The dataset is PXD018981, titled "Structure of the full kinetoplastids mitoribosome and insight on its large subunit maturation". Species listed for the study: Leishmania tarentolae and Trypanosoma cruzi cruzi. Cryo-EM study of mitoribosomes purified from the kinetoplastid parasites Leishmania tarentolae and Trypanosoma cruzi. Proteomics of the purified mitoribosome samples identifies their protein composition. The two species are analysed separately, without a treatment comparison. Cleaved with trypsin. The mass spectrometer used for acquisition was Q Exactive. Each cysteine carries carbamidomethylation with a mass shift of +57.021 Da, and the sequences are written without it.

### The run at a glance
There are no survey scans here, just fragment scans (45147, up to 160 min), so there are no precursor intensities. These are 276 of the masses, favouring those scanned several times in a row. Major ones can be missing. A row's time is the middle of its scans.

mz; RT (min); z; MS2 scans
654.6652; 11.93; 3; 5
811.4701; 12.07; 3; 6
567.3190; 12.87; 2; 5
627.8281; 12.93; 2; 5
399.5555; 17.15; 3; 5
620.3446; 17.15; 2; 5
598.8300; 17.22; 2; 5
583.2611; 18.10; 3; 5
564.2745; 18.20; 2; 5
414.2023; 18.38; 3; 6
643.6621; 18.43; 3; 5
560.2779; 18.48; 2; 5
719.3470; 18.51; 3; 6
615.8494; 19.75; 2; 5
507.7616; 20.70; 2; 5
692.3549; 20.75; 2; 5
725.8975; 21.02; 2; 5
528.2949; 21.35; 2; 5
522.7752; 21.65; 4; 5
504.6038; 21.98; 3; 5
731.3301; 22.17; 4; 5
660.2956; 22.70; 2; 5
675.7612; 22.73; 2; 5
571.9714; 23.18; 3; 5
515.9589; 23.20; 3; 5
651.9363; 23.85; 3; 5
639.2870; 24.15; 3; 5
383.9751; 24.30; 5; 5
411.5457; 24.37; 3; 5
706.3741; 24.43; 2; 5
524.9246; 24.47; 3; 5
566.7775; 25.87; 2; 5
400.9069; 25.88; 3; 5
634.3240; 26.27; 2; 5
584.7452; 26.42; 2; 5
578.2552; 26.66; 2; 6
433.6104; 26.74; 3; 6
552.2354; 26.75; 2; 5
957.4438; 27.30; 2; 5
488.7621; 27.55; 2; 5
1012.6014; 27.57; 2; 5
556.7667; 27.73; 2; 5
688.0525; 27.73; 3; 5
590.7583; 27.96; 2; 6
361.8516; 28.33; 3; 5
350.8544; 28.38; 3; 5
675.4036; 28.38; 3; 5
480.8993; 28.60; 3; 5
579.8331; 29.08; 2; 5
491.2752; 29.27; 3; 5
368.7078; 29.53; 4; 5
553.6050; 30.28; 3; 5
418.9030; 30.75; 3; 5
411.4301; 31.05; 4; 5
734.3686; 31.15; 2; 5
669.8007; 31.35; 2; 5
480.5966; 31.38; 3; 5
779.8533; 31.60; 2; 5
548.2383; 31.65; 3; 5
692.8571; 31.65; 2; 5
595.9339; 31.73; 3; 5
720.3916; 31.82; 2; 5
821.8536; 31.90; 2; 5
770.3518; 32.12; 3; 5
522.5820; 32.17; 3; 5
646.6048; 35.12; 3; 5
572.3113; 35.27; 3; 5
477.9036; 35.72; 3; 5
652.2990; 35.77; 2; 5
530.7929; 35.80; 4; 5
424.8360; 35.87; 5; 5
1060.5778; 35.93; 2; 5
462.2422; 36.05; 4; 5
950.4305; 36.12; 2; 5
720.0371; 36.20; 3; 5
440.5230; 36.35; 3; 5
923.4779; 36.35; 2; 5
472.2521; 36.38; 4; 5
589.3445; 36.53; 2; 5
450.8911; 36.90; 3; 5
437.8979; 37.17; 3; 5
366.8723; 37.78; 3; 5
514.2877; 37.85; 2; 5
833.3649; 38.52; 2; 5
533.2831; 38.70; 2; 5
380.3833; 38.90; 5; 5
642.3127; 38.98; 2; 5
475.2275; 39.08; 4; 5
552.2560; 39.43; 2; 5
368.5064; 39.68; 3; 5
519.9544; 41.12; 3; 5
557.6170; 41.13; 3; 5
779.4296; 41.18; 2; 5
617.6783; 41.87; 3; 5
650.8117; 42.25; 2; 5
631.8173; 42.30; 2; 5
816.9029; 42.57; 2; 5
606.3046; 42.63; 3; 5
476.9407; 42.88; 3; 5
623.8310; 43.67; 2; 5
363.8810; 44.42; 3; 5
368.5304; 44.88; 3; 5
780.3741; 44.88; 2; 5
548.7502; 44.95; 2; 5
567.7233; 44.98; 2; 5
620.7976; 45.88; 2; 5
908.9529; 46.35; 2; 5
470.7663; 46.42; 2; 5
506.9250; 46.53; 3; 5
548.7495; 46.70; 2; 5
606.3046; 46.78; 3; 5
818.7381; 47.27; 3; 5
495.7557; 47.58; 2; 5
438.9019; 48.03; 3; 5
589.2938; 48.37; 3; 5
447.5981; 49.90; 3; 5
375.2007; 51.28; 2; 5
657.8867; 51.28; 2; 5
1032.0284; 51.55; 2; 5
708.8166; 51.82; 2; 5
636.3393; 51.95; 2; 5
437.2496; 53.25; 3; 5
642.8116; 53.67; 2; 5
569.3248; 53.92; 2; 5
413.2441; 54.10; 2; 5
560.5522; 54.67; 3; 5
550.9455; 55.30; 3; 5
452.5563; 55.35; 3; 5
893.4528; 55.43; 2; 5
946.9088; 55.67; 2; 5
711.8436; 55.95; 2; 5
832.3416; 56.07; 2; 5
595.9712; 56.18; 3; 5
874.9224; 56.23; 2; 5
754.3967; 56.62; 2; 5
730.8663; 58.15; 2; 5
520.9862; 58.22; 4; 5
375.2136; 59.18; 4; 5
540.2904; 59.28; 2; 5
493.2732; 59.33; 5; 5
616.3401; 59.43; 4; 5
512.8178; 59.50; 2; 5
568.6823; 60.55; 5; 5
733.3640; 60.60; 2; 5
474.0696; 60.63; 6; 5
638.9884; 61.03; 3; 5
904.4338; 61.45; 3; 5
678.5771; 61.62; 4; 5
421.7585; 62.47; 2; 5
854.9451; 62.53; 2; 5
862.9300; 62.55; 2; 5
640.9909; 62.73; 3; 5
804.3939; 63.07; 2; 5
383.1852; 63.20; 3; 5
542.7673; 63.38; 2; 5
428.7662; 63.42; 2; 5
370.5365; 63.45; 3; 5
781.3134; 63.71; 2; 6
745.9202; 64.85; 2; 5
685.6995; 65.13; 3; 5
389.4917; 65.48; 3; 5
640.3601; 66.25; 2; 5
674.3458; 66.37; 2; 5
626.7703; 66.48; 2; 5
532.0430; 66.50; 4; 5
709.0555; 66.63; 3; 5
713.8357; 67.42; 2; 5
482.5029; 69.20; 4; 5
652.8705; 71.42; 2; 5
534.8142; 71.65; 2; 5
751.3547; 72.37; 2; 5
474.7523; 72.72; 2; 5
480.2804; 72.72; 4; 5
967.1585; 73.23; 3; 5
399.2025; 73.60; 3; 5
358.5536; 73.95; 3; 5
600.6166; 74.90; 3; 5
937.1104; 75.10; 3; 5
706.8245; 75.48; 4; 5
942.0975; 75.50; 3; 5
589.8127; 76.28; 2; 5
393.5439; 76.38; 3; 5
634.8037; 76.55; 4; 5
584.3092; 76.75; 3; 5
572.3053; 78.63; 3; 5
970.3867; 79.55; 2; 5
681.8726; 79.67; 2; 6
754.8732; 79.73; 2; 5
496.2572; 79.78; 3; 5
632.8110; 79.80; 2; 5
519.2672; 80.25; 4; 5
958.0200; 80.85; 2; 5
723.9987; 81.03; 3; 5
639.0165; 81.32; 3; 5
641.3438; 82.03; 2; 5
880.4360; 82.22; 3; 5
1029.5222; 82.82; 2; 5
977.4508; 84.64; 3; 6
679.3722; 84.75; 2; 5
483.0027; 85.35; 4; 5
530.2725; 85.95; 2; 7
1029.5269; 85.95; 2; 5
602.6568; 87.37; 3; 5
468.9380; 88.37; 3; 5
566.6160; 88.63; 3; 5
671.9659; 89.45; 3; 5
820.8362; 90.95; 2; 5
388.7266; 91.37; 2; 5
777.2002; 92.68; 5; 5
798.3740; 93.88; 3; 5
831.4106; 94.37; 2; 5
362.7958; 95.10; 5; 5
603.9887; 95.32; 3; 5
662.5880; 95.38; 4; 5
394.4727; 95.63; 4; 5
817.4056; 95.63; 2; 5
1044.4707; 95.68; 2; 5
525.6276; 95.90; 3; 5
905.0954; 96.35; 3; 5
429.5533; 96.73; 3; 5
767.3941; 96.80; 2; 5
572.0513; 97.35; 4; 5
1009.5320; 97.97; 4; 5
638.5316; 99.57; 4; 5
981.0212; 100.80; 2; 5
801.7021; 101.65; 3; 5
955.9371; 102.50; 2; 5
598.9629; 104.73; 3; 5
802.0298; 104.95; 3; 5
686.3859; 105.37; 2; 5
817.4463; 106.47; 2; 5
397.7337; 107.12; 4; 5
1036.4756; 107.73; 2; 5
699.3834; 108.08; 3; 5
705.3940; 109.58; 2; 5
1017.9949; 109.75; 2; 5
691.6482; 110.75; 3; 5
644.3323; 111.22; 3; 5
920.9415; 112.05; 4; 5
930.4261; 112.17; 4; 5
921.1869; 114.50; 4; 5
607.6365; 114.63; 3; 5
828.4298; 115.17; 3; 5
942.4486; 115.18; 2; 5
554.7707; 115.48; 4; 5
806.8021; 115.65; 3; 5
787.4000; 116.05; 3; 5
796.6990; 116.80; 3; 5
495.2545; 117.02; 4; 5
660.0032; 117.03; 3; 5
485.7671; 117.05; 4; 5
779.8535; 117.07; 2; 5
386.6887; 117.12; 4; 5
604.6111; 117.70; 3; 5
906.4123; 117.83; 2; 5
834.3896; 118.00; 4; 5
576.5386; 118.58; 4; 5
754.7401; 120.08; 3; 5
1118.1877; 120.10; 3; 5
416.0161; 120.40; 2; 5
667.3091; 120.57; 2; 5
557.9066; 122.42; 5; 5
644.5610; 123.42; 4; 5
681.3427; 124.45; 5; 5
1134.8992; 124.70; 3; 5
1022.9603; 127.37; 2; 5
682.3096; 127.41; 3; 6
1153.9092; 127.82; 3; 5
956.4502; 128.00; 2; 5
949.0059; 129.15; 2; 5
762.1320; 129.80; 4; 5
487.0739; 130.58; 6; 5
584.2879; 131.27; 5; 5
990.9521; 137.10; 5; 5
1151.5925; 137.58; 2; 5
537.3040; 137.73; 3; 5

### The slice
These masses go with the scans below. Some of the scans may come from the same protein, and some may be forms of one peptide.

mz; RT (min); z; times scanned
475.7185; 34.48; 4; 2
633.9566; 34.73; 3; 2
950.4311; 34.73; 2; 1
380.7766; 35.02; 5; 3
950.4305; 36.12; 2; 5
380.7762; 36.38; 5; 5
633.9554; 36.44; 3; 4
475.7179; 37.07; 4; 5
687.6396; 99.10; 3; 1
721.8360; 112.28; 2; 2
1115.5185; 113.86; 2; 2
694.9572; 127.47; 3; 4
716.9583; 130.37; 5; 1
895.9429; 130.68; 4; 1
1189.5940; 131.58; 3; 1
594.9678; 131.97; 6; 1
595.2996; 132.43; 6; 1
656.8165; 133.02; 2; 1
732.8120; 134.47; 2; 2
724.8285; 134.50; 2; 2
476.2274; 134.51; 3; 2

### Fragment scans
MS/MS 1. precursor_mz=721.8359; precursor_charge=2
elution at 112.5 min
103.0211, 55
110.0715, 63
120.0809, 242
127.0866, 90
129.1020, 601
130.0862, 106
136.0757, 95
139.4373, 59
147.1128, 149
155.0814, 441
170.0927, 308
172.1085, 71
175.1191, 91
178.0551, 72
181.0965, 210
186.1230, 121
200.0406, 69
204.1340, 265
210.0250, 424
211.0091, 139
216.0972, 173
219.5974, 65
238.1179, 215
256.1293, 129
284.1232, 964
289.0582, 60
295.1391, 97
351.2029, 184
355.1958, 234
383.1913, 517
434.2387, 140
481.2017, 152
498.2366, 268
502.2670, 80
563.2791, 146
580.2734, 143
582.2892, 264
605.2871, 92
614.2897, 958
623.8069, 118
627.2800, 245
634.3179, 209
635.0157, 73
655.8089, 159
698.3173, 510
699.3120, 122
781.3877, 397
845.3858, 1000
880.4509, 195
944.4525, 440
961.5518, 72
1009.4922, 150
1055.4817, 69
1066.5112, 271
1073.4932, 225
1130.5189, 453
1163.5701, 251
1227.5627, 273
Proposed peptides:
1. GGTPGEVFAEM[+15.9949]FGK (99%)
Protein: Pyruvate dehydrogenase E1 component subunit alpha (C3747_2g671, O96865, Trypanosoma cruzi)
Ion assignments:
mz,ion
845.3858,y7+
284.1232,int PGE
614.2897,y11++
129.1020,y1-H2O+
383.1913,int PGEV
698.3173,y6+
1130.5189,y10+
155.0814,int PG
944.4525,y8+
781.3877,y7-CH4SO+
1227.5627,y11+
498.2366,y4+
204.1340,y2+
582.2892,y11-CH4SO++
1163.5701,y11-CH4SO+
627.2800,y5+
120.0809,imm(F)
1073.4932,y9+
238.1179,int GTP-H2O
634.3179,y6-CH4SO+
880.4509,y8-CH4SO+
351.2029,y3+
216.0972,b3+
655.8089,y12-H2O++
481.2017,b6-H2O+
1009.4922,y9-CH4SO+
147.1128,y1+
563.2791,y5-CH4SO+
580.2734,b7-H2O+
434.2387,y4-CH4SO+
256.1293,int GTP
186.1230,y2-H2O+
130.0862,y1-NH3+
295.1391,b4-H2O+
605.2871,y11-H2O++
127.0866,int PG-CO
1055.4817,y9-H2O+

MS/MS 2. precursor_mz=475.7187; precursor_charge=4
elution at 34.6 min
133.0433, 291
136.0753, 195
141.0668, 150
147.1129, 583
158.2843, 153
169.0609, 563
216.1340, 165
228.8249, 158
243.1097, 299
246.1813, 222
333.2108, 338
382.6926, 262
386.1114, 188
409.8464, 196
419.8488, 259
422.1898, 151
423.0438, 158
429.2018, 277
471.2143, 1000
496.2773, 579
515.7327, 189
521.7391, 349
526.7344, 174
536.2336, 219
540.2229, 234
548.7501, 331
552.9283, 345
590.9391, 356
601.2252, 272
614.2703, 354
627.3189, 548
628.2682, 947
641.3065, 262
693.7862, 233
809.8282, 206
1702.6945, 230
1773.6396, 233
Proposed peptides:
1. EGGCSKGKGGSMHMYSVK (99%)
Protein: Pyruvate dehydrogenase E1 component subunit alpha (C3747_2g671, O96865, Trypanosoma cruzi)
Ion assignments:
mz,ion
471.2143,p-H2O++++
628.2682,b13-H2O++
147.1129,y1+
496.2773,y4+
169.0609,b2-H2O+
627.3189,y5+
590.9391,y17+++
552.9283,y15+++
333.2108,y3+
548.7501,y10++
133.0433,imm(C(cam))
429.2018,y16++++
382.6926,y6++
641.3065,y12++
693.7862,b14-H2O++
246.1813,y2+
136.0753,imm(Y)
386.1114,b4-H2O+
216.1340,int SK
422.1898,b9-H2O++

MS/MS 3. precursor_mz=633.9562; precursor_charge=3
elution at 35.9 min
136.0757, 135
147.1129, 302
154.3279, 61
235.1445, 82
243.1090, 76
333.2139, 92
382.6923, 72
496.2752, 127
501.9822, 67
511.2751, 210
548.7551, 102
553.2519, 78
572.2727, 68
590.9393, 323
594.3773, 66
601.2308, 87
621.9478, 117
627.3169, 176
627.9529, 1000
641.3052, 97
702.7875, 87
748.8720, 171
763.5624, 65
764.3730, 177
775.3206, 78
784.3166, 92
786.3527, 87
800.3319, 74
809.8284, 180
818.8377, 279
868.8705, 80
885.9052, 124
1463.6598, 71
Same neutral mass as scan 2, in a different charge state. Recurring here: scan 2's y1+, y3+, y4+, y5+, y6++, y10++, y12++ and y17+++.
Proposed peptides:
1. EGGCSKGKGGSMHMYSVK (99%)
Protein: Pyruvate dehydrogenase E1 component subunit alpha (C3747_2g671, O96865, Trypanosoma cruzi)
Ion assignments:
mz,ion
627.9529,p-H2O+++
590.9393,y17+++
147.1129,y1+
818.8377,b16-H2O++
764.3730,y6+
627.3169,y5+
748.8720,y14++
136.0757,imm(Y)
496.2752,y4+
885.9052,y17++
548.7551,y10++
641.3052,y12++
333.2139,y3+
784.3166,b15++
601.2308,b6-H2O+
702.7875,b14++
786.3527,b8-H2O+
868.8705,b17-NH3++
775.3206,b15-H2O++
382.6923,y6++

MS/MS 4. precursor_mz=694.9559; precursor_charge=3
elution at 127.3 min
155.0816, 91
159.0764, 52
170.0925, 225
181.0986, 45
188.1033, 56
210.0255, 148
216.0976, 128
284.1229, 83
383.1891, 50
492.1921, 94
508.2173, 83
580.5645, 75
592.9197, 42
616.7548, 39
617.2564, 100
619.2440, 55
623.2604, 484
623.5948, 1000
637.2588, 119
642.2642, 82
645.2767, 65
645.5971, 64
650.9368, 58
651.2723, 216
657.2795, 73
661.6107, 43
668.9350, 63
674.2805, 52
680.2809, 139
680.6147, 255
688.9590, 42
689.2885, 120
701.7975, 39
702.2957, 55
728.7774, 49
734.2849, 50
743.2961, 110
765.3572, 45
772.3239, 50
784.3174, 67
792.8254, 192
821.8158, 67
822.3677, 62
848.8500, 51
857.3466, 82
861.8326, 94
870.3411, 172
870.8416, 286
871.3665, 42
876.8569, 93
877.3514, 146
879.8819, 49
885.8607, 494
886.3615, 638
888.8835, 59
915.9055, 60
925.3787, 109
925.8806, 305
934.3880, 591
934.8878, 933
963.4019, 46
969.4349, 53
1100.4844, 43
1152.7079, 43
Proposed peptides:
1. GGTPGEVFAEMFGKEGGCSK + a calcium ion in place of two protons (+37.947 Da) (site open) (90%)
Protein: Pyruvate dehydrogenase E1 component subunit alpha (C3747_2g671, O96865, Trypanosoma cruzi)
Ion assignments:
mz,ion
623.5948,y17+++ isotope
934.8878,y17++ isotope
886.3615,y16++ isotope
934.3880,y17++
885.8607,y16++
623.2604,y17+++
925.8806,y17-NH3++
792.8254,y14++
877.3514,y16-NH3++
216.0976,b3+
689.2885,p-NH3+++
637.2588,y6+
743.2961,y13++
876.8569,y16-H2O++
508.2173,y5+
284.1229,int PGE
857.3466,y15++
784.3174,y14-NH3++
822.3677,y8+
188.1033,a3+
619.2440,y6-H2O+
969.4349,y9+
383.1891,int PGEV
734.2849,y13-H2O++
765.3572,y7+
1100.4844,y10+
688.9590,p-H2O+++

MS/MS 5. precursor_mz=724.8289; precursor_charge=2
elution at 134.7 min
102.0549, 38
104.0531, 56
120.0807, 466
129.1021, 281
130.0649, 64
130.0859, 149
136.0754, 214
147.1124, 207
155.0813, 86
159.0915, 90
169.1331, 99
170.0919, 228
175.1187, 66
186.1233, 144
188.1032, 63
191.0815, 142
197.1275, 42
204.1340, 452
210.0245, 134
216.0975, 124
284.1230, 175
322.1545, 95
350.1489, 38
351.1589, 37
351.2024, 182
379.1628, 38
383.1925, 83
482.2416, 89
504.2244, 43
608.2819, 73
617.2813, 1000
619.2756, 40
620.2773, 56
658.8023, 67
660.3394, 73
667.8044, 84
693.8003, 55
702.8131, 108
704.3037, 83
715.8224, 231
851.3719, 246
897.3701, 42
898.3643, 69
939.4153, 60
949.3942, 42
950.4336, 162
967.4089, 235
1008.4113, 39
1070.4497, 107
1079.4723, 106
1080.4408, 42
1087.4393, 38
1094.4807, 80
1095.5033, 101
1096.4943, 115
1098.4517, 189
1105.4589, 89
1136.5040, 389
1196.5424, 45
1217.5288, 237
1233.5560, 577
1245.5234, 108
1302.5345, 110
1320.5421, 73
Relative to scan 1, this peptide measures about 5.99 Da heavier. Shared peaks include scan 1's b3+, y1+, y2+ and y3+. Moved by the same mass: that scan's y6+ to 704.3037, y7+ to 851.3719, y8+ to 950.4336, y9+ to 1079.4723, y10+ to 1136.5040.
Proposed peptides:
1. GGTPGEVFAEMFGK plus a sodium ion in place of a proton (+21.982 Da), site not determined (90%)
Protein: Pyruvate dehydrogenase E1 component subunit alpha (C3747_2g671, O96865, Trypanosoma cruzi)
Ion assignments:
mz,ion
617.2813,y11++
1233.5560,y11+
120.0807,imm(F)
204.1340,y2+
1136.5040,y10+
129.1021,y1-H2O+
851.3719,y7+
1217.5288,a12+
967.4089,b10+
715.8224,p-H2O++
147.1124,y1+
1098.4517,b11+
351.2024,y3+
284.1230,int PGE
950.4336,y8+
130.0859,y1-NH3+
186.1233,y2-H2O+
216.0975,b3+
1302.5345,b13+
1245.5234,b12+
1070.4497,a11+
1079.4723,y9+
482.2416,y4+
155.0813,int PG
667.8044,y12++
383.1925,int PGEV
704.3037,y6+
608.2819,y11-H2O++
658.8023,y12-H2O++
188.1032,a3+
939.4153,a10+
104.0531,imm(M)
949.3942,b10-H2O+
1080.4408,b11-H2O+
102.0549,imm(E)

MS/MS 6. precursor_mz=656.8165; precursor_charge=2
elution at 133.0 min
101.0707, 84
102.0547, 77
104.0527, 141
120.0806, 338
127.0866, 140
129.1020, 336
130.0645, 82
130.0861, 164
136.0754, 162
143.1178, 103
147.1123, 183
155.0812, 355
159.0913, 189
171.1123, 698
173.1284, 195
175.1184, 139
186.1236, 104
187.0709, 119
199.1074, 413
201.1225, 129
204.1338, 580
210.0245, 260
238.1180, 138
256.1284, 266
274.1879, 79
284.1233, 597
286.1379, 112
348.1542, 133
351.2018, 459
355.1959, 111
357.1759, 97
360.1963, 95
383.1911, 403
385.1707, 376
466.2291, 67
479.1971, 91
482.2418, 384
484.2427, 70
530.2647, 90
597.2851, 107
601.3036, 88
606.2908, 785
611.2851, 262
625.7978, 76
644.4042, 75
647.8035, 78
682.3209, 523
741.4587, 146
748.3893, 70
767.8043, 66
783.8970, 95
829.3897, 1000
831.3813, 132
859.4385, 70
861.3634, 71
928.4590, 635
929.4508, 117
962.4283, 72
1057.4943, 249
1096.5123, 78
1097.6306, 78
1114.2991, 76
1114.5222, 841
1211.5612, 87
Relative to scan 1, this peptide measures about 130.04 Da lighter. The peaks in common include that scan's y1+, y2+ and y3+.
Proposed peptides:
1. TPGEVFAEMFGK (99%)
Protein: Pyruvate dehydrogenase E1 component subunit alpha (C3747_2g671, O96865, Trypanosoma cruzi)
Ion assignments:
mz,ion
829.3897,y7+
1114.5222,y10+
606.2908,y11++
171.1123,a2+
928.4590,y8+
284.1233,int PGE
204.1338,y2+
682.3209,y6+
351.2018,y3+
199.1074,b2+
383.1911,int PGEV
482.2418,y4+
385.1707,b4+
155.0812,int PG
120.0806,imm(F)
129.1020,y1-H2O+
256.1284,b3+
611.2851,y5+
1057.4943,y9+
147.1123,y1+
130.0861,y1-NH3+
104.0527,imm(M)
127.0866,int PG-CO
238.1180,b3-H2O+
348.1542,int FAE
831.3813,b8+
187.0709,int GE
286.1379,int GEV
597.2851,y11-H2O++
186.1236,y2-H2O+
357.1759,a4+
479.1971,int FAEM
1096.5123,y10-H2O+
647.8035,p-H2O++
102.0547,imm(E)
962.4283,b9+
484.2427,b5+
466.2291,b5-H2O+

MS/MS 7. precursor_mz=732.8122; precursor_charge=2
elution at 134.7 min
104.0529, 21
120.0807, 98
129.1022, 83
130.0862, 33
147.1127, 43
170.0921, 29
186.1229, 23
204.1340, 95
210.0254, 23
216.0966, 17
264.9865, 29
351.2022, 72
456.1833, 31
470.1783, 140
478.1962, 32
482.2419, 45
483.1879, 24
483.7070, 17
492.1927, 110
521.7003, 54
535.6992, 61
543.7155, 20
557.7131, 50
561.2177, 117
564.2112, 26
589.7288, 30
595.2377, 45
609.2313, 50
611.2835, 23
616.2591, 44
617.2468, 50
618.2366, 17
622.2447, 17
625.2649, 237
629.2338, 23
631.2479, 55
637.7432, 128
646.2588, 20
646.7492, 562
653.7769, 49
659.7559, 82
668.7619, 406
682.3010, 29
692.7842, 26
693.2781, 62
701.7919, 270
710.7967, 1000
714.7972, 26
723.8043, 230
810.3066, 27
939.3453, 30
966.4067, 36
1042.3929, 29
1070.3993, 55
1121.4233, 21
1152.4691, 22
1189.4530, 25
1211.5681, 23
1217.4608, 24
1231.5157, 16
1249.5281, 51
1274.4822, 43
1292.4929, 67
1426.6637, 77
Proposed peptides: unidentified

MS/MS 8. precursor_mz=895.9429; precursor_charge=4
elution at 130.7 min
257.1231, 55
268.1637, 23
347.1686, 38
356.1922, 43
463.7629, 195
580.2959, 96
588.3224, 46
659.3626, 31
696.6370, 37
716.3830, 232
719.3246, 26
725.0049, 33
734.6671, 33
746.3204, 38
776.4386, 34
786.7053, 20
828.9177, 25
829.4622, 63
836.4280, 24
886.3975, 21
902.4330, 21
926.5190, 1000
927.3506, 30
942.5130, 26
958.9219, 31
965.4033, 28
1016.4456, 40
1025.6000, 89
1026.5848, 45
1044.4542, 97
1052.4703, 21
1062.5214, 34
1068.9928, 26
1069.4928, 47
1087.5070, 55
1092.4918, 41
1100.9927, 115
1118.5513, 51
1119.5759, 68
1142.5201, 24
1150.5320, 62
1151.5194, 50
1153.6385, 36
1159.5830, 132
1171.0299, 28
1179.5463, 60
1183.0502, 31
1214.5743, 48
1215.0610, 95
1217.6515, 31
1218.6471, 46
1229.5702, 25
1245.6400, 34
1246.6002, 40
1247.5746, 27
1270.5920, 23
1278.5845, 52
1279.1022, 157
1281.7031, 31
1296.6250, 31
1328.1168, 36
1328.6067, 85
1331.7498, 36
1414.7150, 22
Proposed peptides:
1. GKGGSM[+15.9949]HMYSVKN[+0.9840]NFFGGNGIVGAQVPIGAGLGWR (20%)
2. GKGGSM[+15.9949]HMYSVKNN[+0.9840]FFGGNGIVGAQVPIGAGLGWR (20%)
3. GKGGSM[+15.9949]HMYSVKNNFFGGN[+0.9840]GIVGAQVPIGAGLGWR (15%)
4. GKGGSMHM[+15.9949]YSVKNNFFGGN[+0.9840]GIVGAQVPIGAGLGWR (15%)
Protein: Pyruvate dehydrogenase E1 component subunit alpha (C3747_2g671, O96865, Trypanosoma cruzi), if the peptide is right
Ion assignments for the leading candidate:
mz,ion
926.5190,y9+
716.3830,y7+
463.7629,y9++
1100.9927,b21++
1044.4542,b20++
1025.6000,y10+
829.4622,y8+
1150.5320,b22++
257.1231,int GAQ
1278.5845,b25++
1214.5743,b24++
588.3224,y5+
356.1922,int VGAQ
1092.4918,b21-NH3++
746.3204,b14-NH3++
696.6370,b20+++
1328.1168,b26++
1153.6385,y11+
1281.7031,y13+
659.3626,y6+
958.9219,b18++
965.4033,b9+
268.1637,int PIG

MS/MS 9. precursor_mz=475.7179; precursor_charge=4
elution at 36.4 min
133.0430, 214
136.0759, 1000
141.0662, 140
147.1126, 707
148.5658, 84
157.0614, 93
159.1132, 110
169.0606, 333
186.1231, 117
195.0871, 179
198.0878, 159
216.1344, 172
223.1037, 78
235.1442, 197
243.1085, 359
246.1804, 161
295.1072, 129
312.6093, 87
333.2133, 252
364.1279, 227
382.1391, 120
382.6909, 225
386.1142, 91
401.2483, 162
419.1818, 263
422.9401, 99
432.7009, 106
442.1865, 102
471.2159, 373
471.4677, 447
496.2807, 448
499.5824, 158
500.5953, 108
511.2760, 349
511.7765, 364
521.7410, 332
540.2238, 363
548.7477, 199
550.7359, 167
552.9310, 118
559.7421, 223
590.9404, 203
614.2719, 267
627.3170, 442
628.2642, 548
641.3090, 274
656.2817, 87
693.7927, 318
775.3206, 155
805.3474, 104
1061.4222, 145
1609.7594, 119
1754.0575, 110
Same precursor as scan 2, but 2 min later. The peaks in common include that scan's y3+, y4+, y5+, y6++, y10++, y12++, y15+++ and y17+++.
Proposed peptides:
1. EGGCSKGKGGSMHMYSVK (99%)
Protein: Pyruvate dehydrogenase E1 component subunit alpha (C3747_2g671, O96865, Trypanosoma cruzi)
Ion assignments:
mz,ion
136.0759,imm(Y)
147.1126,y1+
628.2642,b13-H2O++
496.2807,y4+
471.4677,p-H2O++++ isotope
627.3170,y5+
471.2159,p-H2O++++
169.0606,b2-H2O+
693.7927,b14-H2O++
641.3090,y12++
333.2133,y3+
382.6909,y6++
559.7421,b12-H2O++
133.0430,imm(C(cam))
590.9404,y17+++
548.7477,y10++
216.1344,int SK
401.2483,int SKGK
246.1804,y2+
499.5824,y14+++
775.3206,b15-H2O++
552.9310,y15+++
186.1231,int KG
386.1142,b4-H2O+

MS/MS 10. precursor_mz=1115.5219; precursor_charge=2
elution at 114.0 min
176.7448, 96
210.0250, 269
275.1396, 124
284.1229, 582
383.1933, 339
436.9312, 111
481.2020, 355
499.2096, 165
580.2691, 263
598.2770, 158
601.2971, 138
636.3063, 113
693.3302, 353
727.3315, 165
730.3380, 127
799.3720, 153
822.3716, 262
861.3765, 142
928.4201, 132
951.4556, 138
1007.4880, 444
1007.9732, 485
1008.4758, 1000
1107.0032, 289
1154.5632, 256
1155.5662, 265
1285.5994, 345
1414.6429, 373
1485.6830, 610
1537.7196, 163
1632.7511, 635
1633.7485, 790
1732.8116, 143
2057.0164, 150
Relative to scan 5, the neutral mass is about 781.39 Da heavier. Shifted by that mass, divided by the ion's charge: that scan's y6+ to 1485.6830 (y14+ here), y7+ to 1632.7511 (y15+ here), y11++ to 1007.9732 (y19++ here).
Proposed peptides:
1. GGTPGEVFAEMFGKEGGCSKGK (99%)
Protein: Pyruvate dehydrogenase E1 component subunit alpha (C3747_2g671, O96865, Trypanosoma cruzi)
Ion assignments:
mz,ion
1008.4758,y19++ isotope
1633.7485,b17-H2O+
1632.7511,y15+
1485.6830,y14+
284.1229,int PGE
1007.9732,y19++
1007.4880,y10+
1414.6429,y13+
481.2020,b6-H2O+
693.3302,y7+
1285.5994,y12+
383.1933,int PGEV
1107.0032,p-NH3++
1155.5662,y11+ isotope
580.2691,b7-H2O+
822.3716,y8+
1154.5632,y11+
499.2096,b6+
727.3315,b8-H2O+
1537.7196,b15+
598.2770,b7+
601.2971,int PGEVFA
636.3063,y6+

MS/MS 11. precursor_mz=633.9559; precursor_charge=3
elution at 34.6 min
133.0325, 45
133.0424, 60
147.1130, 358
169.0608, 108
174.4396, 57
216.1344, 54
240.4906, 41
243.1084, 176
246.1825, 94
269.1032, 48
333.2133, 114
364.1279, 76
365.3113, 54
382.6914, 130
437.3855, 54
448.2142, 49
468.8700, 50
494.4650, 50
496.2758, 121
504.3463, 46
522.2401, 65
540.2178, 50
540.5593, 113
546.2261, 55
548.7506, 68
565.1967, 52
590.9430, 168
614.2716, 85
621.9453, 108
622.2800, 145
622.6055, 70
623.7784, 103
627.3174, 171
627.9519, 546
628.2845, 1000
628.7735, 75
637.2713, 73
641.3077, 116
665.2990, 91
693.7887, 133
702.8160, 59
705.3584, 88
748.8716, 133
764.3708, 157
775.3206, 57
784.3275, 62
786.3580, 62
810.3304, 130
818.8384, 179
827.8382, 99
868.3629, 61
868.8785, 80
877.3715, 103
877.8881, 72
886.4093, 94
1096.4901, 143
Same neutral mass as scan 2, at another charge and at about the same time. Recurring here: scan 2's y2+, y3+, y4+, y5+, y6++, y10++, y12++ and y17+++.
Proposed peptides:
1. EGGCSKGKGGSMHMYSVK (99%)
Protein: Pyruvate dehydrogenase E1 component subunit alpha (C3747_2g671, O96865, Trypanosoma cruzi)
Ion assignments:
mz,ion
628.2845,p-NH3+++
627.9519,p-H2O+++
147.1130,y1+
818.8384,b16-H2O++
627.3174,y5+
590.9430,y17+++
764.3708,y6+
1096.4901,y10+
748.8716,y14++
693.7887,b14-H2O++
382.6914,y6++
496.2758,y4+
641.3077,y12++
333.2133,y3+
169.0608,b2-H2O+
877.3715,b17++
827.8382,b16++
246.1825,y2+
705.3584,y13++
637.2713,b13++
548.7506,y10++
786.3580,b8-H2O+
784.3275,b15++
868.3629,b17-H2O++
133.0424,imm(C(cam))
775.3206,b15-H2O++
216.1344,int SK
448.2142,y7++

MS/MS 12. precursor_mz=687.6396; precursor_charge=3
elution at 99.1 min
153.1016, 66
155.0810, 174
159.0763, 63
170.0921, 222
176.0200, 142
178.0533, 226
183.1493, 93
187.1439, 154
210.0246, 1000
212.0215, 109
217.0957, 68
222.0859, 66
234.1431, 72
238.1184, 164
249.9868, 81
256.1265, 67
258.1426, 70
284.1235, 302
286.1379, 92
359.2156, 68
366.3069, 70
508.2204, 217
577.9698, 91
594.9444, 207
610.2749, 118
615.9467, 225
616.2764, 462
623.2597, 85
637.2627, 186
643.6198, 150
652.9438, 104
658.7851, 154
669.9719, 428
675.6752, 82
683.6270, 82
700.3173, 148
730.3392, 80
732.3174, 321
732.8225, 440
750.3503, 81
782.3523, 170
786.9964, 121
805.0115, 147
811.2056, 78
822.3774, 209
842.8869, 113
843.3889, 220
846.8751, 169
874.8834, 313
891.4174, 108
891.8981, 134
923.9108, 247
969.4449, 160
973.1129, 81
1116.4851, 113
Compared with scan 1, the neutral mass is about 618.24 Da heavier. Moved by the same mass: that scan's y2+ to 822.3774 (y8+ here), y3+ to 969.4449 (y9+ here), y4+ to 1116.4851 (y10+ here).
Proposed peptides:
1. GGTPGEVFAEM[+15.9949]FGKEGGCSK (99%)
Protein: Pyruvate dehydrogenase E1 component subunit alpha (C3747_2g671, O96865, Trypanosoma cruzi)
Ion assignments:
mz,ion
616.2764,y17+++ isotope
732.8225,y13++ isotope
732.3174,y13++
874.8834,y16++
284.1235,int PGE
615.9467,y17+++
843.3889,y16-CH4SO++ isotope
508.2204,y5+
822.3774,y8+
637.2627,y6+
969.4449,y9+
658.7851,y12++
700.3173,y13-CH4SO++
1116.4851,y10+
842.8869,y16-CH4SO++
286.1379,int GEV
623.2597,y11++
234.1431,y2+
217.0957,y4-H2O++

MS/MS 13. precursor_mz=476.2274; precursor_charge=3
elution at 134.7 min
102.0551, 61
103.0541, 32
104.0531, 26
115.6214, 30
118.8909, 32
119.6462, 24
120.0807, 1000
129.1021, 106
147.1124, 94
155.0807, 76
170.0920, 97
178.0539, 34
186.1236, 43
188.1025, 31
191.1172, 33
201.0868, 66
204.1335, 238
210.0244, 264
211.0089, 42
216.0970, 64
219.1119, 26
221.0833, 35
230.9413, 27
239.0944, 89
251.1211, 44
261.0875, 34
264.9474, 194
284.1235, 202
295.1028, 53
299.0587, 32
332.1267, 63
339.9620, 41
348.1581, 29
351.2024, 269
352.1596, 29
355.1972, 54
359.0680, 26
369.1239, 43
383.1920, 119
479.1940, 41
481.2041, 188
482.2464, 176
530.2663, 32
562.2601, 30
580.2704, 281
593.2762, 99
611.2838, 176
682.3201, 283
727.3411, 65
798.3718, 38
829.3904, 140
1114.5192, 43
Compared with scan 1, this peptide measures about 16.00 Da lighter. Recurring here: scan 1's b3+, y1+, y2+ and y3+. Moved by the same mass: scan 1's y4+ to 482.2464, y5+ to 611.2838, y6+ to 682.3201, y7+ to 829.3904, y10+ to 1114.5192.
Proposed peptides:
1. GGTPGEVFAEMFGK (99%)
Protein: Pyruvate dehydrogenase E1 component subunit alpha (C3747_2g671, O96865, Trypanosoma cruzi)
Ion assignments:
mz,ion
120.0807,imm(F)
682.3201,y6+
580.2704,b7-H2O+
351.2024,y3+
204.1335,y2+
284.1235,int PGE
481.2041,b6-H2O+
611.2838,y5+
482.2464,y4+
829.3904,y7+
383.1920,int PGEV
129.1021,y1-H2O+
593.2762,y5-H2O+
147.1124,y1+
155.0807,int PG
201.0868,int AE
727.3411,b8-H2O+
216.0970,b3+
332.1267,int AEM
102.0551,imm(E)
186.1236,y2-H2O+
1114.5192,y10+
479.1940,int FAEM
798.3718,b9-H2O+
261.0875,int EM
191.1172,int FA-CO
188.1025,a3+
352.1596,b5-H2O+
104.0531,imm(M)
219.1119,int FA

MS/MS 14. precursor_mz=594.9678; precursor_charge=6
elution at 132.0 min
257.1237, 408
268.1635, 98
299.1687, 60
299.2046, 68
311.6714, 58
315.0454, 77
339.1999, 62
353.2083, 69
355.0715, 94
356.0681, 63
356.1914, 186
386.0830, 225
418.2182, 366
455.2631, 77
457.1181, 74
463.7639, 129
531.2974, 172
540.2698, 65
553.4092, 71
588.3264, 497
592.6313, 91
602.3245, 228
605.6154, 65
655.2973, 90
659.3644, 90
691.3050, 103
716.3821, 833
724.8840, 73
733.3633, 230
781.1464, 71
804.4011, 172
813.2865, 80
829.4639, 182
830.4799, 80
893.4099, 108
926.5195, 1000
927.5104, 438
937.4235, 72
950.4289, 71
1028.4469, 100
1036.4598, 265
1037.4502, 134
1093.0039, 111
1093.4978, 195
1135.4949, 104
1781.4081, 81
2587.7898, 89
Proposed peptides:
1. GKGGSMHMYSVKNNFFGGN[+0.9840]GIVGAQVPIGAGLGWR (85%)
Protein: Pyruvate dehydrogenase E1 component subunit alpha (C3747_2g671, O96865, Trypanosoma cruzi)
Ion assignments:
mz,ion
926.5195,y9+
716.3821,y7+
588.3264,y5+
257.1237,int GAQ
418.2182,y3+
1036.4598,b20++
1093.4978,b21++ isotope
356.1914,int VGAQ
829.4639,y8+
531.2974,y4+
463.7639,y9++
1093.0039,b21++
893.4099,b16++
1135.4949,b11+
691.3050,b20+++
268.1635,int PIG
659.3644,y6+
655.2973,b7+
950.4289,b18++
339.1999,int PIGA
299.1687,int AQV

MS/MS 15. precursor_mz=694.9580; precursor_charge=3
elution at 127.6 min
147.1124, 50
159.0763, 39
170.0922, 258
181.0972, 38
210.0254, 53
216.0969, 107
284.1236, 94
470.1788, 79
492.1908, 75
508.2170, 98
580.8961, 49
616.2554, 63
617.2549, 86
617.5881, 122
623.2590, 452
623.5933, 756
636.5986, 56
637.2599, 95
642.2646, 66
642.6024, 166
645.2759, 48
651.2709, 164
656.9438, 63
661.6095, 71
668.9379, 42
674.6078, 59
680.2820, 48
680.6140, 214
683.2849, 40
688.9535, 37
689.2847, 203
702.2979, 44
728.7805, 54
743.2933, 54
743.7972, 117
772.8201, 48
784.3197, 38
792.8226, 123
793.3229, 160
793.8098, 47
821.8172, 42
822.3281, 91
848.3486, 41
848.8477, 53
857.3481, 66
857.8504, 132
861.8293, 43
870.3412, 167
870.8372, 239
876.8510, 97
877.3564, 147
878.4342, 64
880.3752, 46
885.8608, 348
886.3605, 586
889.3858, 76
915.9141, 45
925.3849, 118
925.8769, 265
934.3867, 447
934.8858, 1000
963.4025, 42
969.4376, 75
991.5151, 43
Proposed peptides:
1. GGTPGEVFAEMFGKEGGCSK and a calcium ion in place of two protons (+37.947 Da), position not fixed by the fragments (40%)
Protein: Pyruvate dehydrogenase E1 component subunit alpha (C3747_2g671, O96865, Trypanosoma cruzi), if the peptide is right
Ion assignments:
mz,ion
623.5933,y17+++ isotope
886.3605,y16++ isotope
623.2590,y17+++
934.3867,y17++
885.8608,y16++
925.8769,y17-NH3++
689.2847,p-NH3+++
793.3229,y14++ isotope
877.3564,y16-H2O++ isotope
857.8504,y15++ isotope
792.8226,y14++
925.3849,y17-H2O++
216.0969,b3+
508.2170,y5+
876.8510,y16-H2O++
637.2599,y6+
284.1236,int PGE
969.4376,y9+
857.3481,y15++
656.9438,y18+++
743.2933,y13++
848.8477,y15-H2O++ isotope
147.1124,y1+
848.3486,y15-H2O++
784.3197,y14-NH3++
688.9535,p-H2O+++

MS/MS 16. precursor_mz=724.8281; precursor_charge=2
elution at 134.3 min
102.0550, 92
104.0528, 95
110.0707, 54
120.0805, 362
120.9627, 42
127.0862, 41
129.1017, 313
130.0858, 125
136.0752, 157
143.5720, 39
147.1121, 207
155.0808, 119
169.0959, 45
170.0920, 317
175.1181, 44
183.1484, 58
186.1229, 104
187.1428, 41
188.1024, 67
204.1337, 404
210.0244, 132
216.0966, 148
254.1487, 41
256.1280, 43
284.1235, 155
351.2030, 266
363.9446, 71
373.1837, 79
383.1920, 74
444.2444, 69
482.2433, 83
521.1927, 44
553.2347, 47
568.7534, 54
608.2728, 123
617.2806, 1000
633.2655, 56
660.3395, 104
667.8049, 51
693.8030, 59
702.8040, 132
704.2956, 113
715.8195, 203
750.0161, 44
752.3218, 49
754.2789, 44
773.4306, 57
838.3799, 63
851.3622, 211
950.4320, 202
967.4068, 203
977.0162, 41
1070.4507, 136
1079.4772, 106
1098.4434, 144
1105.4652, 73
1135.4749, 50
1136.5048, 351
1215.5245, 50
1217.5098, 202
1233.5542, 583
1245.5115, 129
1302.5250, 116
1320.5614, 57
The same precursor as scan 5 and at about the same time. The peaks in common include scan 5's y6+, y7+, y8+, y9+, y10+, y11+, y11++ and y12++.
Proposed peptides:
1. GGTPGEVFAEMFGK plus a sodium ion in place of a proton (+21.982 Da), site not determined (90%)
Protein: Pyruvate dehydrogenase E1 component subunit alpha (C3747_2g671, O96865, Trypanosoma cruzi)
Ion assignments:
mz,ion
617.2806,y11++
1233.5542,y11+
204.1337,y2+
120.0805,imm(F)
1136.5048,y10+
129.1017,y1-H2O+
351.2030,y3+
851.3622,y7+
147.1121,y1+
967.4068,b10+
715.8195,p-H2O++
950.4320,y8+
284.1235,int PGE
216.0966,b3+
1098.4434,b11+
1070.4507,a11+
1245.5115,b12+
130.0858,y1-NH3+
608.2728,y11-H2O++
155.0808,int PG
1302.5250,b13+
704.2956,y6+
1079.4772,y9+
186.1229,y2-H2O+
104.0528,imm(M)
102.0550,imm(E)
482.2433,y4+
383.1920,int PGEV
188.1024,a3+
633.2655,y5+
568.7534,y10++
667.8049,y12++
1215.5245,y11-H2O+
256.1280,int GTP
127.0862,int PG-CO

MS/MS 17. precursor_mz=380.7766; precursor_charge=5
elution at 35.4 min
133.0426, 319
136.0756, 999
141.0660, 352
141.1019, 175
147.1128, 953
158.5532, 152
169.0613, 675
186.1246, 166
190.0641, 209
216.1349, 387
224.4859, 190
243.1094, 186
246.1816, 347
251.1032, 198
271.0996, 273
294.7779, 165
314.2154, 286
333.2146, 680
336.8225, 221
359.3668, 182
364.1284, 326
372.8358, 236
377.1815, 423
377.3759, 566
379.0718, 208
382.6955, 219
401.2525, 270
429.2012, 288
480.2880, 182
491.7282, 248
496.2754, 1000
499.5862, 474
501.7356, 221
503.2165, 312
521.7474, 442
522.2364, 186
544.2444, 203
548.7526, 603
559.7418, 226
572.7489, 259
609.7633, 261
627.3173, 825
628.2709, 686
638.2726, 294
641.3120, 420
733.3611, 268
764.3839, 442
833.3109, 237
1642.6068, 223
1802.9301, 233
The same neutral mass as scan 3, at another charge. Recurring here: that scan's y1+, y3+, y4+, y5+, y6+, y6++, y10++ and y12++.
Proposed peptides:
1. EGGCSKGKGGSMHMYSVK (99%)
Protein: Pyruvate dehydrogenase E1 component subunit alpha (C3747_2g671, O96865, Trypanosoma cruzi)
Ion assignments:
mz,ion
496.2754,y4+
136.0756,imm(Y)
147.1128,y1+
627.3173,y5+
628.2709,b13-H2O++
333.2146,y3+
169.0613,b2-H2O+
548.7526,y10++
377.3759,p-NH3^5
499.5862,y14+++
764.3839,y6+
641.3120,y12++
216.1349,int SK
246.1816,y2+
133.0426,imm(C(cam))
503.2165,b11++
401.2525,int SKGK
491.7282,y8++
559.7418,b12-H2O++
382.6955,y6++
251.1032,int YS
186.1246,int KG

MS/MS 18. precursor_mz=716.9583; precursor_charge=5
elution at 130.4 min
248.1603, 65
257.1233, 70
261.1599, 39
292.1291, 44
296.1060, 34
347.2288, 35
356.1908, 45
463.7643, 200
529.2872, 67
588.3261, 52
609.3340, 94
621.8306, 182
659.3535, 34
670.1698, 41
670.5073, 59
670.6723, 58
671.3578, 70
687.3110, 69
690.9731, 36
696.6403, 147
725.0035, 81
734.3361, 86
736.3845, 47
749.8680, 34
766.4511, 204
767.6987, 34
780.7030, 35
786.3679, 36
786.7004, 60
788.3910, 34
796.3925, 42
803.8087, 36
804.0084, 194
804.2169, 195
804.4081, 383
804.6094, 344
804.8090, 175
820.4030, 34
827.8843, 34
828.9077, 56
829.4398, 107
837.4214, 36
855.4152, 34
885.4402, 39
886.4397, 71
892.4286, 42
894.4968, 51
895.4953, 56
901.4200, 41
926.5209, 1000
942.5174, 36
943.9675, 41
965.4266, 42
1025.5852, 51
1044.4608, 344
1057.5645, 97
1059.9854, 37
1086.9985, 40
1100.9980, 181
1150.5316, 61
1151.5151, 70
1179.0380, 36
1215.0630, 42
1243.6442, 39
Proposed peptides:
1. GKGGSMHM[+15.9949]YSVKNNFFGGN[+0.9840]GIVGAQVPIGAGLGWR (45%)
2. GKGGSM[+15.9949]HMYSVKNNFFGGN[+0.9840]GIVGAQVPIGAGLGWR (35%)
Protein: Pyruvate dehydrogenase E1 component subunit alpha (C3747_2g671, O96865, Trypanosoma cruzi), if the peptide is right
Ion assignments for the leading candidate:
mz,ion
926.5209,y9+
1044.4608,b20++
463.7643,y9++
1100.9980,b21++
696.6403,b20+++
734.3361,b21+++
1151.5151,b11+
257.1233,int GAQ
1150.5316,b22++
786.7004,b23+++ isotope
588.3261,y5+
1025.5852,y10+
356.1908,int VGAQ
901.4200,b16++
786.3679,b23+++
1179.0380,b23++
659.3535,y6+
827.8843,b15++

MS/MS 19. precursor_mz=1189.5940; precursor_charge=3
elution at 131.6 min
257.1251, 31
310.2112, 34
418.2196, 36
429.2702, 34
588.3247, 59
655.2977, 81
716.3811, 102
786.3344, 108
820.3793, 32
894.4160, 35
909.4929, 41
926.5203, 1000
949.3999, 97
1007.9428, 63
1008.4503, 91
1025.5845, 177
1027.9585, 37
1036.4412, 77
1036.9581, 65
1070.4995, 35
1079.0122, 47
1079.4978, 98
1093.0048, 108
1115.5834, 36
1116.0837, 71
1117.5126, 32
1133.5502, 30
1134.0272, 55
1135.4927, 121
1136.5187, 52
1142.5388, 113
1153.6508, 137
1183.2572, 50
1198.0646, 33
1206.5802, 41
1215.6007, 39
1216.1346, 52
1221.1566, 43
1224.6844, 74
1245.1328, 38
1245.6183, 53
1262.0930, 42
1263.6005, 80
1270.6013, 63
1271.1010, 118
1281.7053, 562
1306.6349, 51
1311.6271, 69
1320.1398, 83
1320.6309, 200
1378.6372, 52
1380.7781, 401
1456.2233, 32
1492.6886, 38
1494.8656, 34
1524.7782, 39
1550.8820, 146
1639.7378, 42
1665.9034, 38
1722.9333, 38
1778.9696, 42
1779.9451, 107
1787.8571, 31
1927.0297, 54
Proposed peptides:
1. GKGGSMHMYSVKNNFFGGN[+0.9840]GIVGAQVPIGAGLGWR picked at isotope +2 (55%)
2. GKGGSMHMYSVKN[+0.9840]NFFGGNGIVGAQVPIGAGLGWR picked at isotope +2 (25%)
3. GKGGSMHMYSVKNN[+0.9840]FFGGNGIVGAQVPIGAGLGWR picked at isotope +2 (10%)
Protein: Pyruvate dehydrogenase E1 component subunit alpha (C3747_2g671, O96865, Trypanosoma cruzi)
Ion assignments for the leading candidate:
mz,ion
926.5203,y9+
1281.7053,y13+
1380.7781,y14+
1320.6309,b26++ isotope
1025.5845,y10+
1550.8820,y16+
1153.6508,y11+
1135.4927,b11+
1271.1010,b25++ isotope
1142.5388,b22++
1093.0048,b21++
786.3344,b8+
1779.9451,y19+
716.3811,y7+
949.3999,b9+
1008.4503,b19++ isotope
1320.1398,b26++
655.2977,b7+
1263.6005,b12+
1036.4412,b10+
1224.6844,y12+
1311.6271,b26-NH3++
1007.9428,b19++
1270.6013,b25++
588.3247,y5+
1134.0272,b22-NH3++
1927.0297,y20+
1183.2572,p-NH3+++
1262.0930,b25-NH3++
909.4929,y9-NH3+
1206.5802,b24++
1665.9034,y17+
1722.9333,y18+
1027.9585,b20-NH3++
418.2196,y3+
310.2112,int VPI
1198.0646,b24-NH3++
1117.5126,b11-H2O+
257.1251,int GAQ
1133.5502,b22-H2O++

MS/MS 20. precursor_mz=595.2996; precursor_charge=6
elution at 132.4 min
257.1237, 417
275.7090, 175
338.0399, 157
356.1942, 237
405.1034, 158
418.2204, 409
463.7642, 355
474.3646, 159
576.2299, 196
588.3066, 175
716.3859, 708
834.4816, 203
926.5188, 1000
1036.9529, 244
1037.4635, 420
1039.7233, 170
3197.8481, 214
Proposed peptides:
1. GKGGSMHMYSVKNNFFGGN[+0.9840]GIVGAQVPIGAGLGWR picked at isotope +2 (40%)
2. GKGGSMHMYSVKNN[+0.9840]FFGGNGIVGAQVPIGAGLGWR picked at isotope +2 (10%)
3. GKGGSMHMYSVKN[+0.9840]NFFGGNGIVGAQVPIGAGLGWR picked at isotope +2 (10%)
Protein: Pyruvate dehydrogenase E1 component subunit alpha (C3747_2g671, O96865, Trypanosoma cruzi), if the peptide is right
Ion assignments for the leading candidate:
mz,ion
926.5188,y9+
716.3859,y7+
257.1237,int GAQ
418.2204,y3+
463.7642,y9++
356.1942,int VGAQ

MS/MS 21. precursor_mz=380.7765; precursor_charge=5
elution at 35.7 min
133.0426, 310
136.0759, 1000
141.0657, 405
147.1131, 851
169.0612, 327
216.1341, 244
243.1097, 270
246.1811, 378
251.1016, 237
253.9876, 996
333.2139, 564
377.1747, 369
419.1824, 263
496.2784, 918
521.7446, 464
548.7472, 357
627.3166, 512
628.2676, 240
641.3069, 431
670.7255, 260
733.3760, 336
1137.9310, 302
The same neutral mass as scan 11, at another charge. Shared peaks include scan 11's y1+, y2+, y3+, y4+, y5+, y10++ and y12++.
Proposed peptides:
1. EGGCSKGKGGSMHMYSVK (90%)
Protein: Pyruvate dehydrogenase E1 component subunit alpha (C3747_2g671, O96865, Trypanosoma cruzi)
Ion assignments:
mz,ion
136.0759,imm(Y)
496.2784,y4+
147.1131,y1+
333.2139,y3+
627.3166,y5+
641.3069,y12++
246.1811,y2+
377.1747,p-H2O^5
548.7472,y10++
169.0612,b2-H2O+
133.0426,imm(C(cam))
216.1341,int SK
628.2676,b13-H2O++
251.1016,int YS

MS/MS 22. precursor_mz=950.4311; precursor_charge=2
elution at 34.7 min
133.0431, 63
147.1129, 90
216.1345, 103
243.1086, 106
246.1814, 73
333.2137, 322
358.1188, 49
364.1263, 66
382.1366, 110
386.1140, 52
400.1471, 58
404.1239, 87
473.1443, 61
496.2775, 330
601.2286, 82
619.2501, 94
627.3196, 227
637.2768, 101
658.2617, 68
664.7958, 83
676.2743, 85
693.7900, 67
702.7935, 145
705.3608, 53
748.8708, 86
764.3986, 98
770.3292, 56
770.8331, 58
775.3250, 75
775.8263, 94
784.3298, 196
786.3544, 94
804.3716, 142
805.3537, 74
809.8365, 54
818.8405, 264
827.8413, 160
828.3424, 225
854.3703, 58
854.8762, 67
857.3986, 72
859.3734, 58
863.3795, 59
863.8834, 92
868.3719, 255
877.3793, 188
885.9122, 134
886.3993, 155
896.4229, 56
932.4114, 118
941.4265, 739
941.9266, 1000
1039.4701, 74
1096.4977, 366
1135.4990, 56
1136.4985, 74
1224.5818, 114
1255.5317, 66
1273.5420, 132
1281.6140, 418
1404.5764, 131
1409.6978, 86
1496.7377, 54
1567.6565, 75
Same neutral mass as scan 3, in a different charge state. Shared peaks include that scan's b14++, b15++, y1+, y3+, y4+, y5+, y14++ and y17++.
Proposed peptides:
1. EGGCSKGKGGSMHMYSVK (99%)
Protein: Pyruvate dehydrogenase E1 component subunit alpha (C3747_2g671, O96865, Trypanosoma cruzi)
Ion assignments:
mz,ion
941.9266,p-NH3++
941.4265,p-H2O++
1281.6140,y12+
1096.4977,y10+
496.2775,y4+
333.2137,y3+
818.8405,b16-H2O++
868.3719,b17-H2O++
627.3196,y5+
828.3424,b16++ isotope
784.3298,b15++
877.3793,b17++
827.8413,b16++
702.7935,b14++
804.3716,b8+
885.9122,y17++
1273.5420,b13+
1404.5764,b14+
1224.5818,y11+
216.1345,int SK
637.2768,b13++
786.3544,b8-H2O+
619.2501,b6+
775.8263,b15-NH3++
147.1129,y1+
404.1239,b4+
748.8708,y14++
1409.6978,y13+
676.2743,b7+
775.3250,b15-H2O++
1567.6565,b15+
1136.4985,b12+
1039.4701,y9+
246.1814,y2+
857.3986,y16++
658.2617,b7-H2O+
693.7900,b14-H2O++
1255.5317,b13-H2O+
133.0431,imm(C(cam))
473.1443,b5-H2O+
400.1471,int MHM
1496.7377,y14+
705.3608,y13++
386.1140,b4-H2O+

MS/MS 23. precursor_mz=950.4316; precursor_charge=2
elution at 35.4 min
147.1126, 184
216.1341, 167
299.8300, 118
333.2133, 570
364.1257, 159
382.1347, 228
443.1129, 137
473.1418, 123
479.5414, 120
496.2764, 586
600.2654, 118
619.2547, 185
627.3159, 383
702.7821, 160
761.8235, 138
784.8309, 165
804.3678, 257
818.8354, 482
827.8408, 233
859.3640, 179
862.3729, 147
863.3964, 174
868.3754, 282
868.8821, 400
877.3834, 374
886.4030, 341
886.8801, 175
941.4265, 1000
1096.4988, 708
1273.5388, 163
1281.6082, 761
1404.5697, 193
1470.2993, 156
The same precursor as scan 22. The peaks in common include that scan's b16++, b17++, y1+, y3+, y4+, y5+, y10+ and y12+.
Proposed peptides:
1. EGGCSKGKGGSMHMYSVK (90%)
Protein: Pyruvate dehydrogenase E1 component subunit alpha (C3747_2g671, O96865, Trypanosoma cruzi)
Ion assignments:
mz,ion
941.4265,p-H2O++
1281.6082,y12+
1096.4988,y10+
496.2764,y4+
333.2133,y3+
818.8354,b16-H2O++
868.8821,b17-H2O++ isotope
627.3159,y5+
877.3834,b17++
868.3754,b17-H2O++
804.3678,b8+
827.8408,b16++
1404.5697,b14+
619.2547,b6+
147.1126,y1+
216.1341,int SK
1273.5388,b13+
473.1418,b5-H2O+

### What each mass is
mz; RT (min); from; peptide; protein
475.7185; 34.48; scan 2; EGGCSKGKGGSMHMYSVK; Pyruvate dehydrogenase E1 component subunit alpha (O96865)
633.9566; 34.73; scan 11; EGGCSKGKGGSMHMYSVK; Pyruvate dehydrogenase E1 component subunit alpha (O96865)
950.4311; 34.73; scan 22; EGGCSKGKGGSMHMYSVK; Pyruvate dehydrogenase E1 component subunit alpha (O96865)
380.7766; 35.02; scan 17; EGGCSKGKGGSMHMYSVK; Pyruvate dehydrogenase E1 component subunit alpha (O96865)
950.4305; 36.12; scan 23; EGGCSKGKGGSMHMYSVK; Pyruvate dehydrogenase E1 component subunit alpha (O96865)
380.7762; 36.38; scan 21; EGGCSKGKGGSMHMYSVK; Pyruvate dehydrogenase E1 component subunit alpha (O96865)
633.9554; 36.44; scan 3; EGGCSKGKGGSMHMYSVK; Pyruvate dehydrogenase E1 component subunit alpha (O96865)
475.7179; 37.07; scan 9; EGGCSKGKGGSMHMYSVK; Pyruvate dehydrogenase E1 component subunit alpha (O96865)
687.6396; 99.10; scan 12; GGTPGEVFAEM[+15.9949]FGKEGGCSK; Pyruvate dehydrogenase E1 component subunit alpha (O96865)
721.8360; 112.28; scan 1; GGTPGEVFAEM[+15.9949]FGK; Pyruvate dehydrogenase E1 component subunit alpha (O96865)
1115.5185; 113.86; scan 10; GGTPGEVFAEMFGKEGGCSKGK; Pyruvate dehydrogenase E1 component subunit alpha (O96865)
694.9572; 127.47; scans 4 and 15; GGTPGEVFAEMFGKEGGCSK and a calcium ion in place of two protons (+37.947 Da), position not fixed by the fragments; Pyruvate dehydrogenase E1 component subunit alpha (O96865)
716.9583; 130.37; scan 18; GKGGSMHM[+15.9949]YSVKNNFFGGN[+0.9840]GIVGAQVPIGAGLGWR (only a guess); Pyruvate dehydrogenase E1 component subunit alpha (O96865), if the peptide is right
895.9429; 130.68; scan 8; GKGGSM[+15.9949]HMYSVKN[+0.9840]NFFGGNGIVGAQVPIGAGLGWR (only a guess); Pyruvate dehydrogenase E1 component subunit alpha (O96865), if the peptide is right
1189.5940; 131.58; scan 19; GKGGSMHMYSVKNNFFGGN[+0.9840]GIVGAQVPIGAGLGWR picked at isotope +2 (uncertain); Pyruvate dehydrogenase E1 component subunit alpha (O96865)
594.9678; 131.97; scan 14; GKGGSMHMYSVKNNFFGGN[+0.9840]GIVGAQVPIGAGLGWR; Pyruvate dehydrogenase E1 component subunit alpha (O96865)
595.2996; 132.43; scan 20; GKGGSMHMYSVKNNFFGGN[+0.9840]GIVGAQVPIGAGLGWR picked at isotope +2 (only a guess); Pyruvate dehydrogenase E1 component subunit alpha (O96865), if the peptide is right
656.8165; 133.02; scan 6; TPGEVFAEMFGK; Pyruvate dehydrogenase E1 component subunit alpha (O96865)
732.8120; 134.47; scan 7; not assigned; -
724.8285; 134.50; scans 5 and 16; GGTPGEVFAEMFGK + a sodium ion in place of a proton (+21.982 Da) (site open); Pyruvate dehydrogenase E1 component subunit alpha (O96865)
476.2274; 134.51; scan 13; GGTPGEVFAEMFGK; Pyruvate dehydrogenase E1 component subunit alpha (O96865)

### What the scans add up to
- Scans 1, 2, 3, 4, 5, 6, 9, 10, 11, 12, 13, 14, 16, 17, 19, 21, 22 and 23: 6 peptides of Pyruvate dehydrogenase E1 component subunit alpha (C3747_2g671, O96865, Trypanosoma cruzi). These scans cover residues 114-168 of its 378 residues. Scans 8, 15, 18 and 20 may belong here too.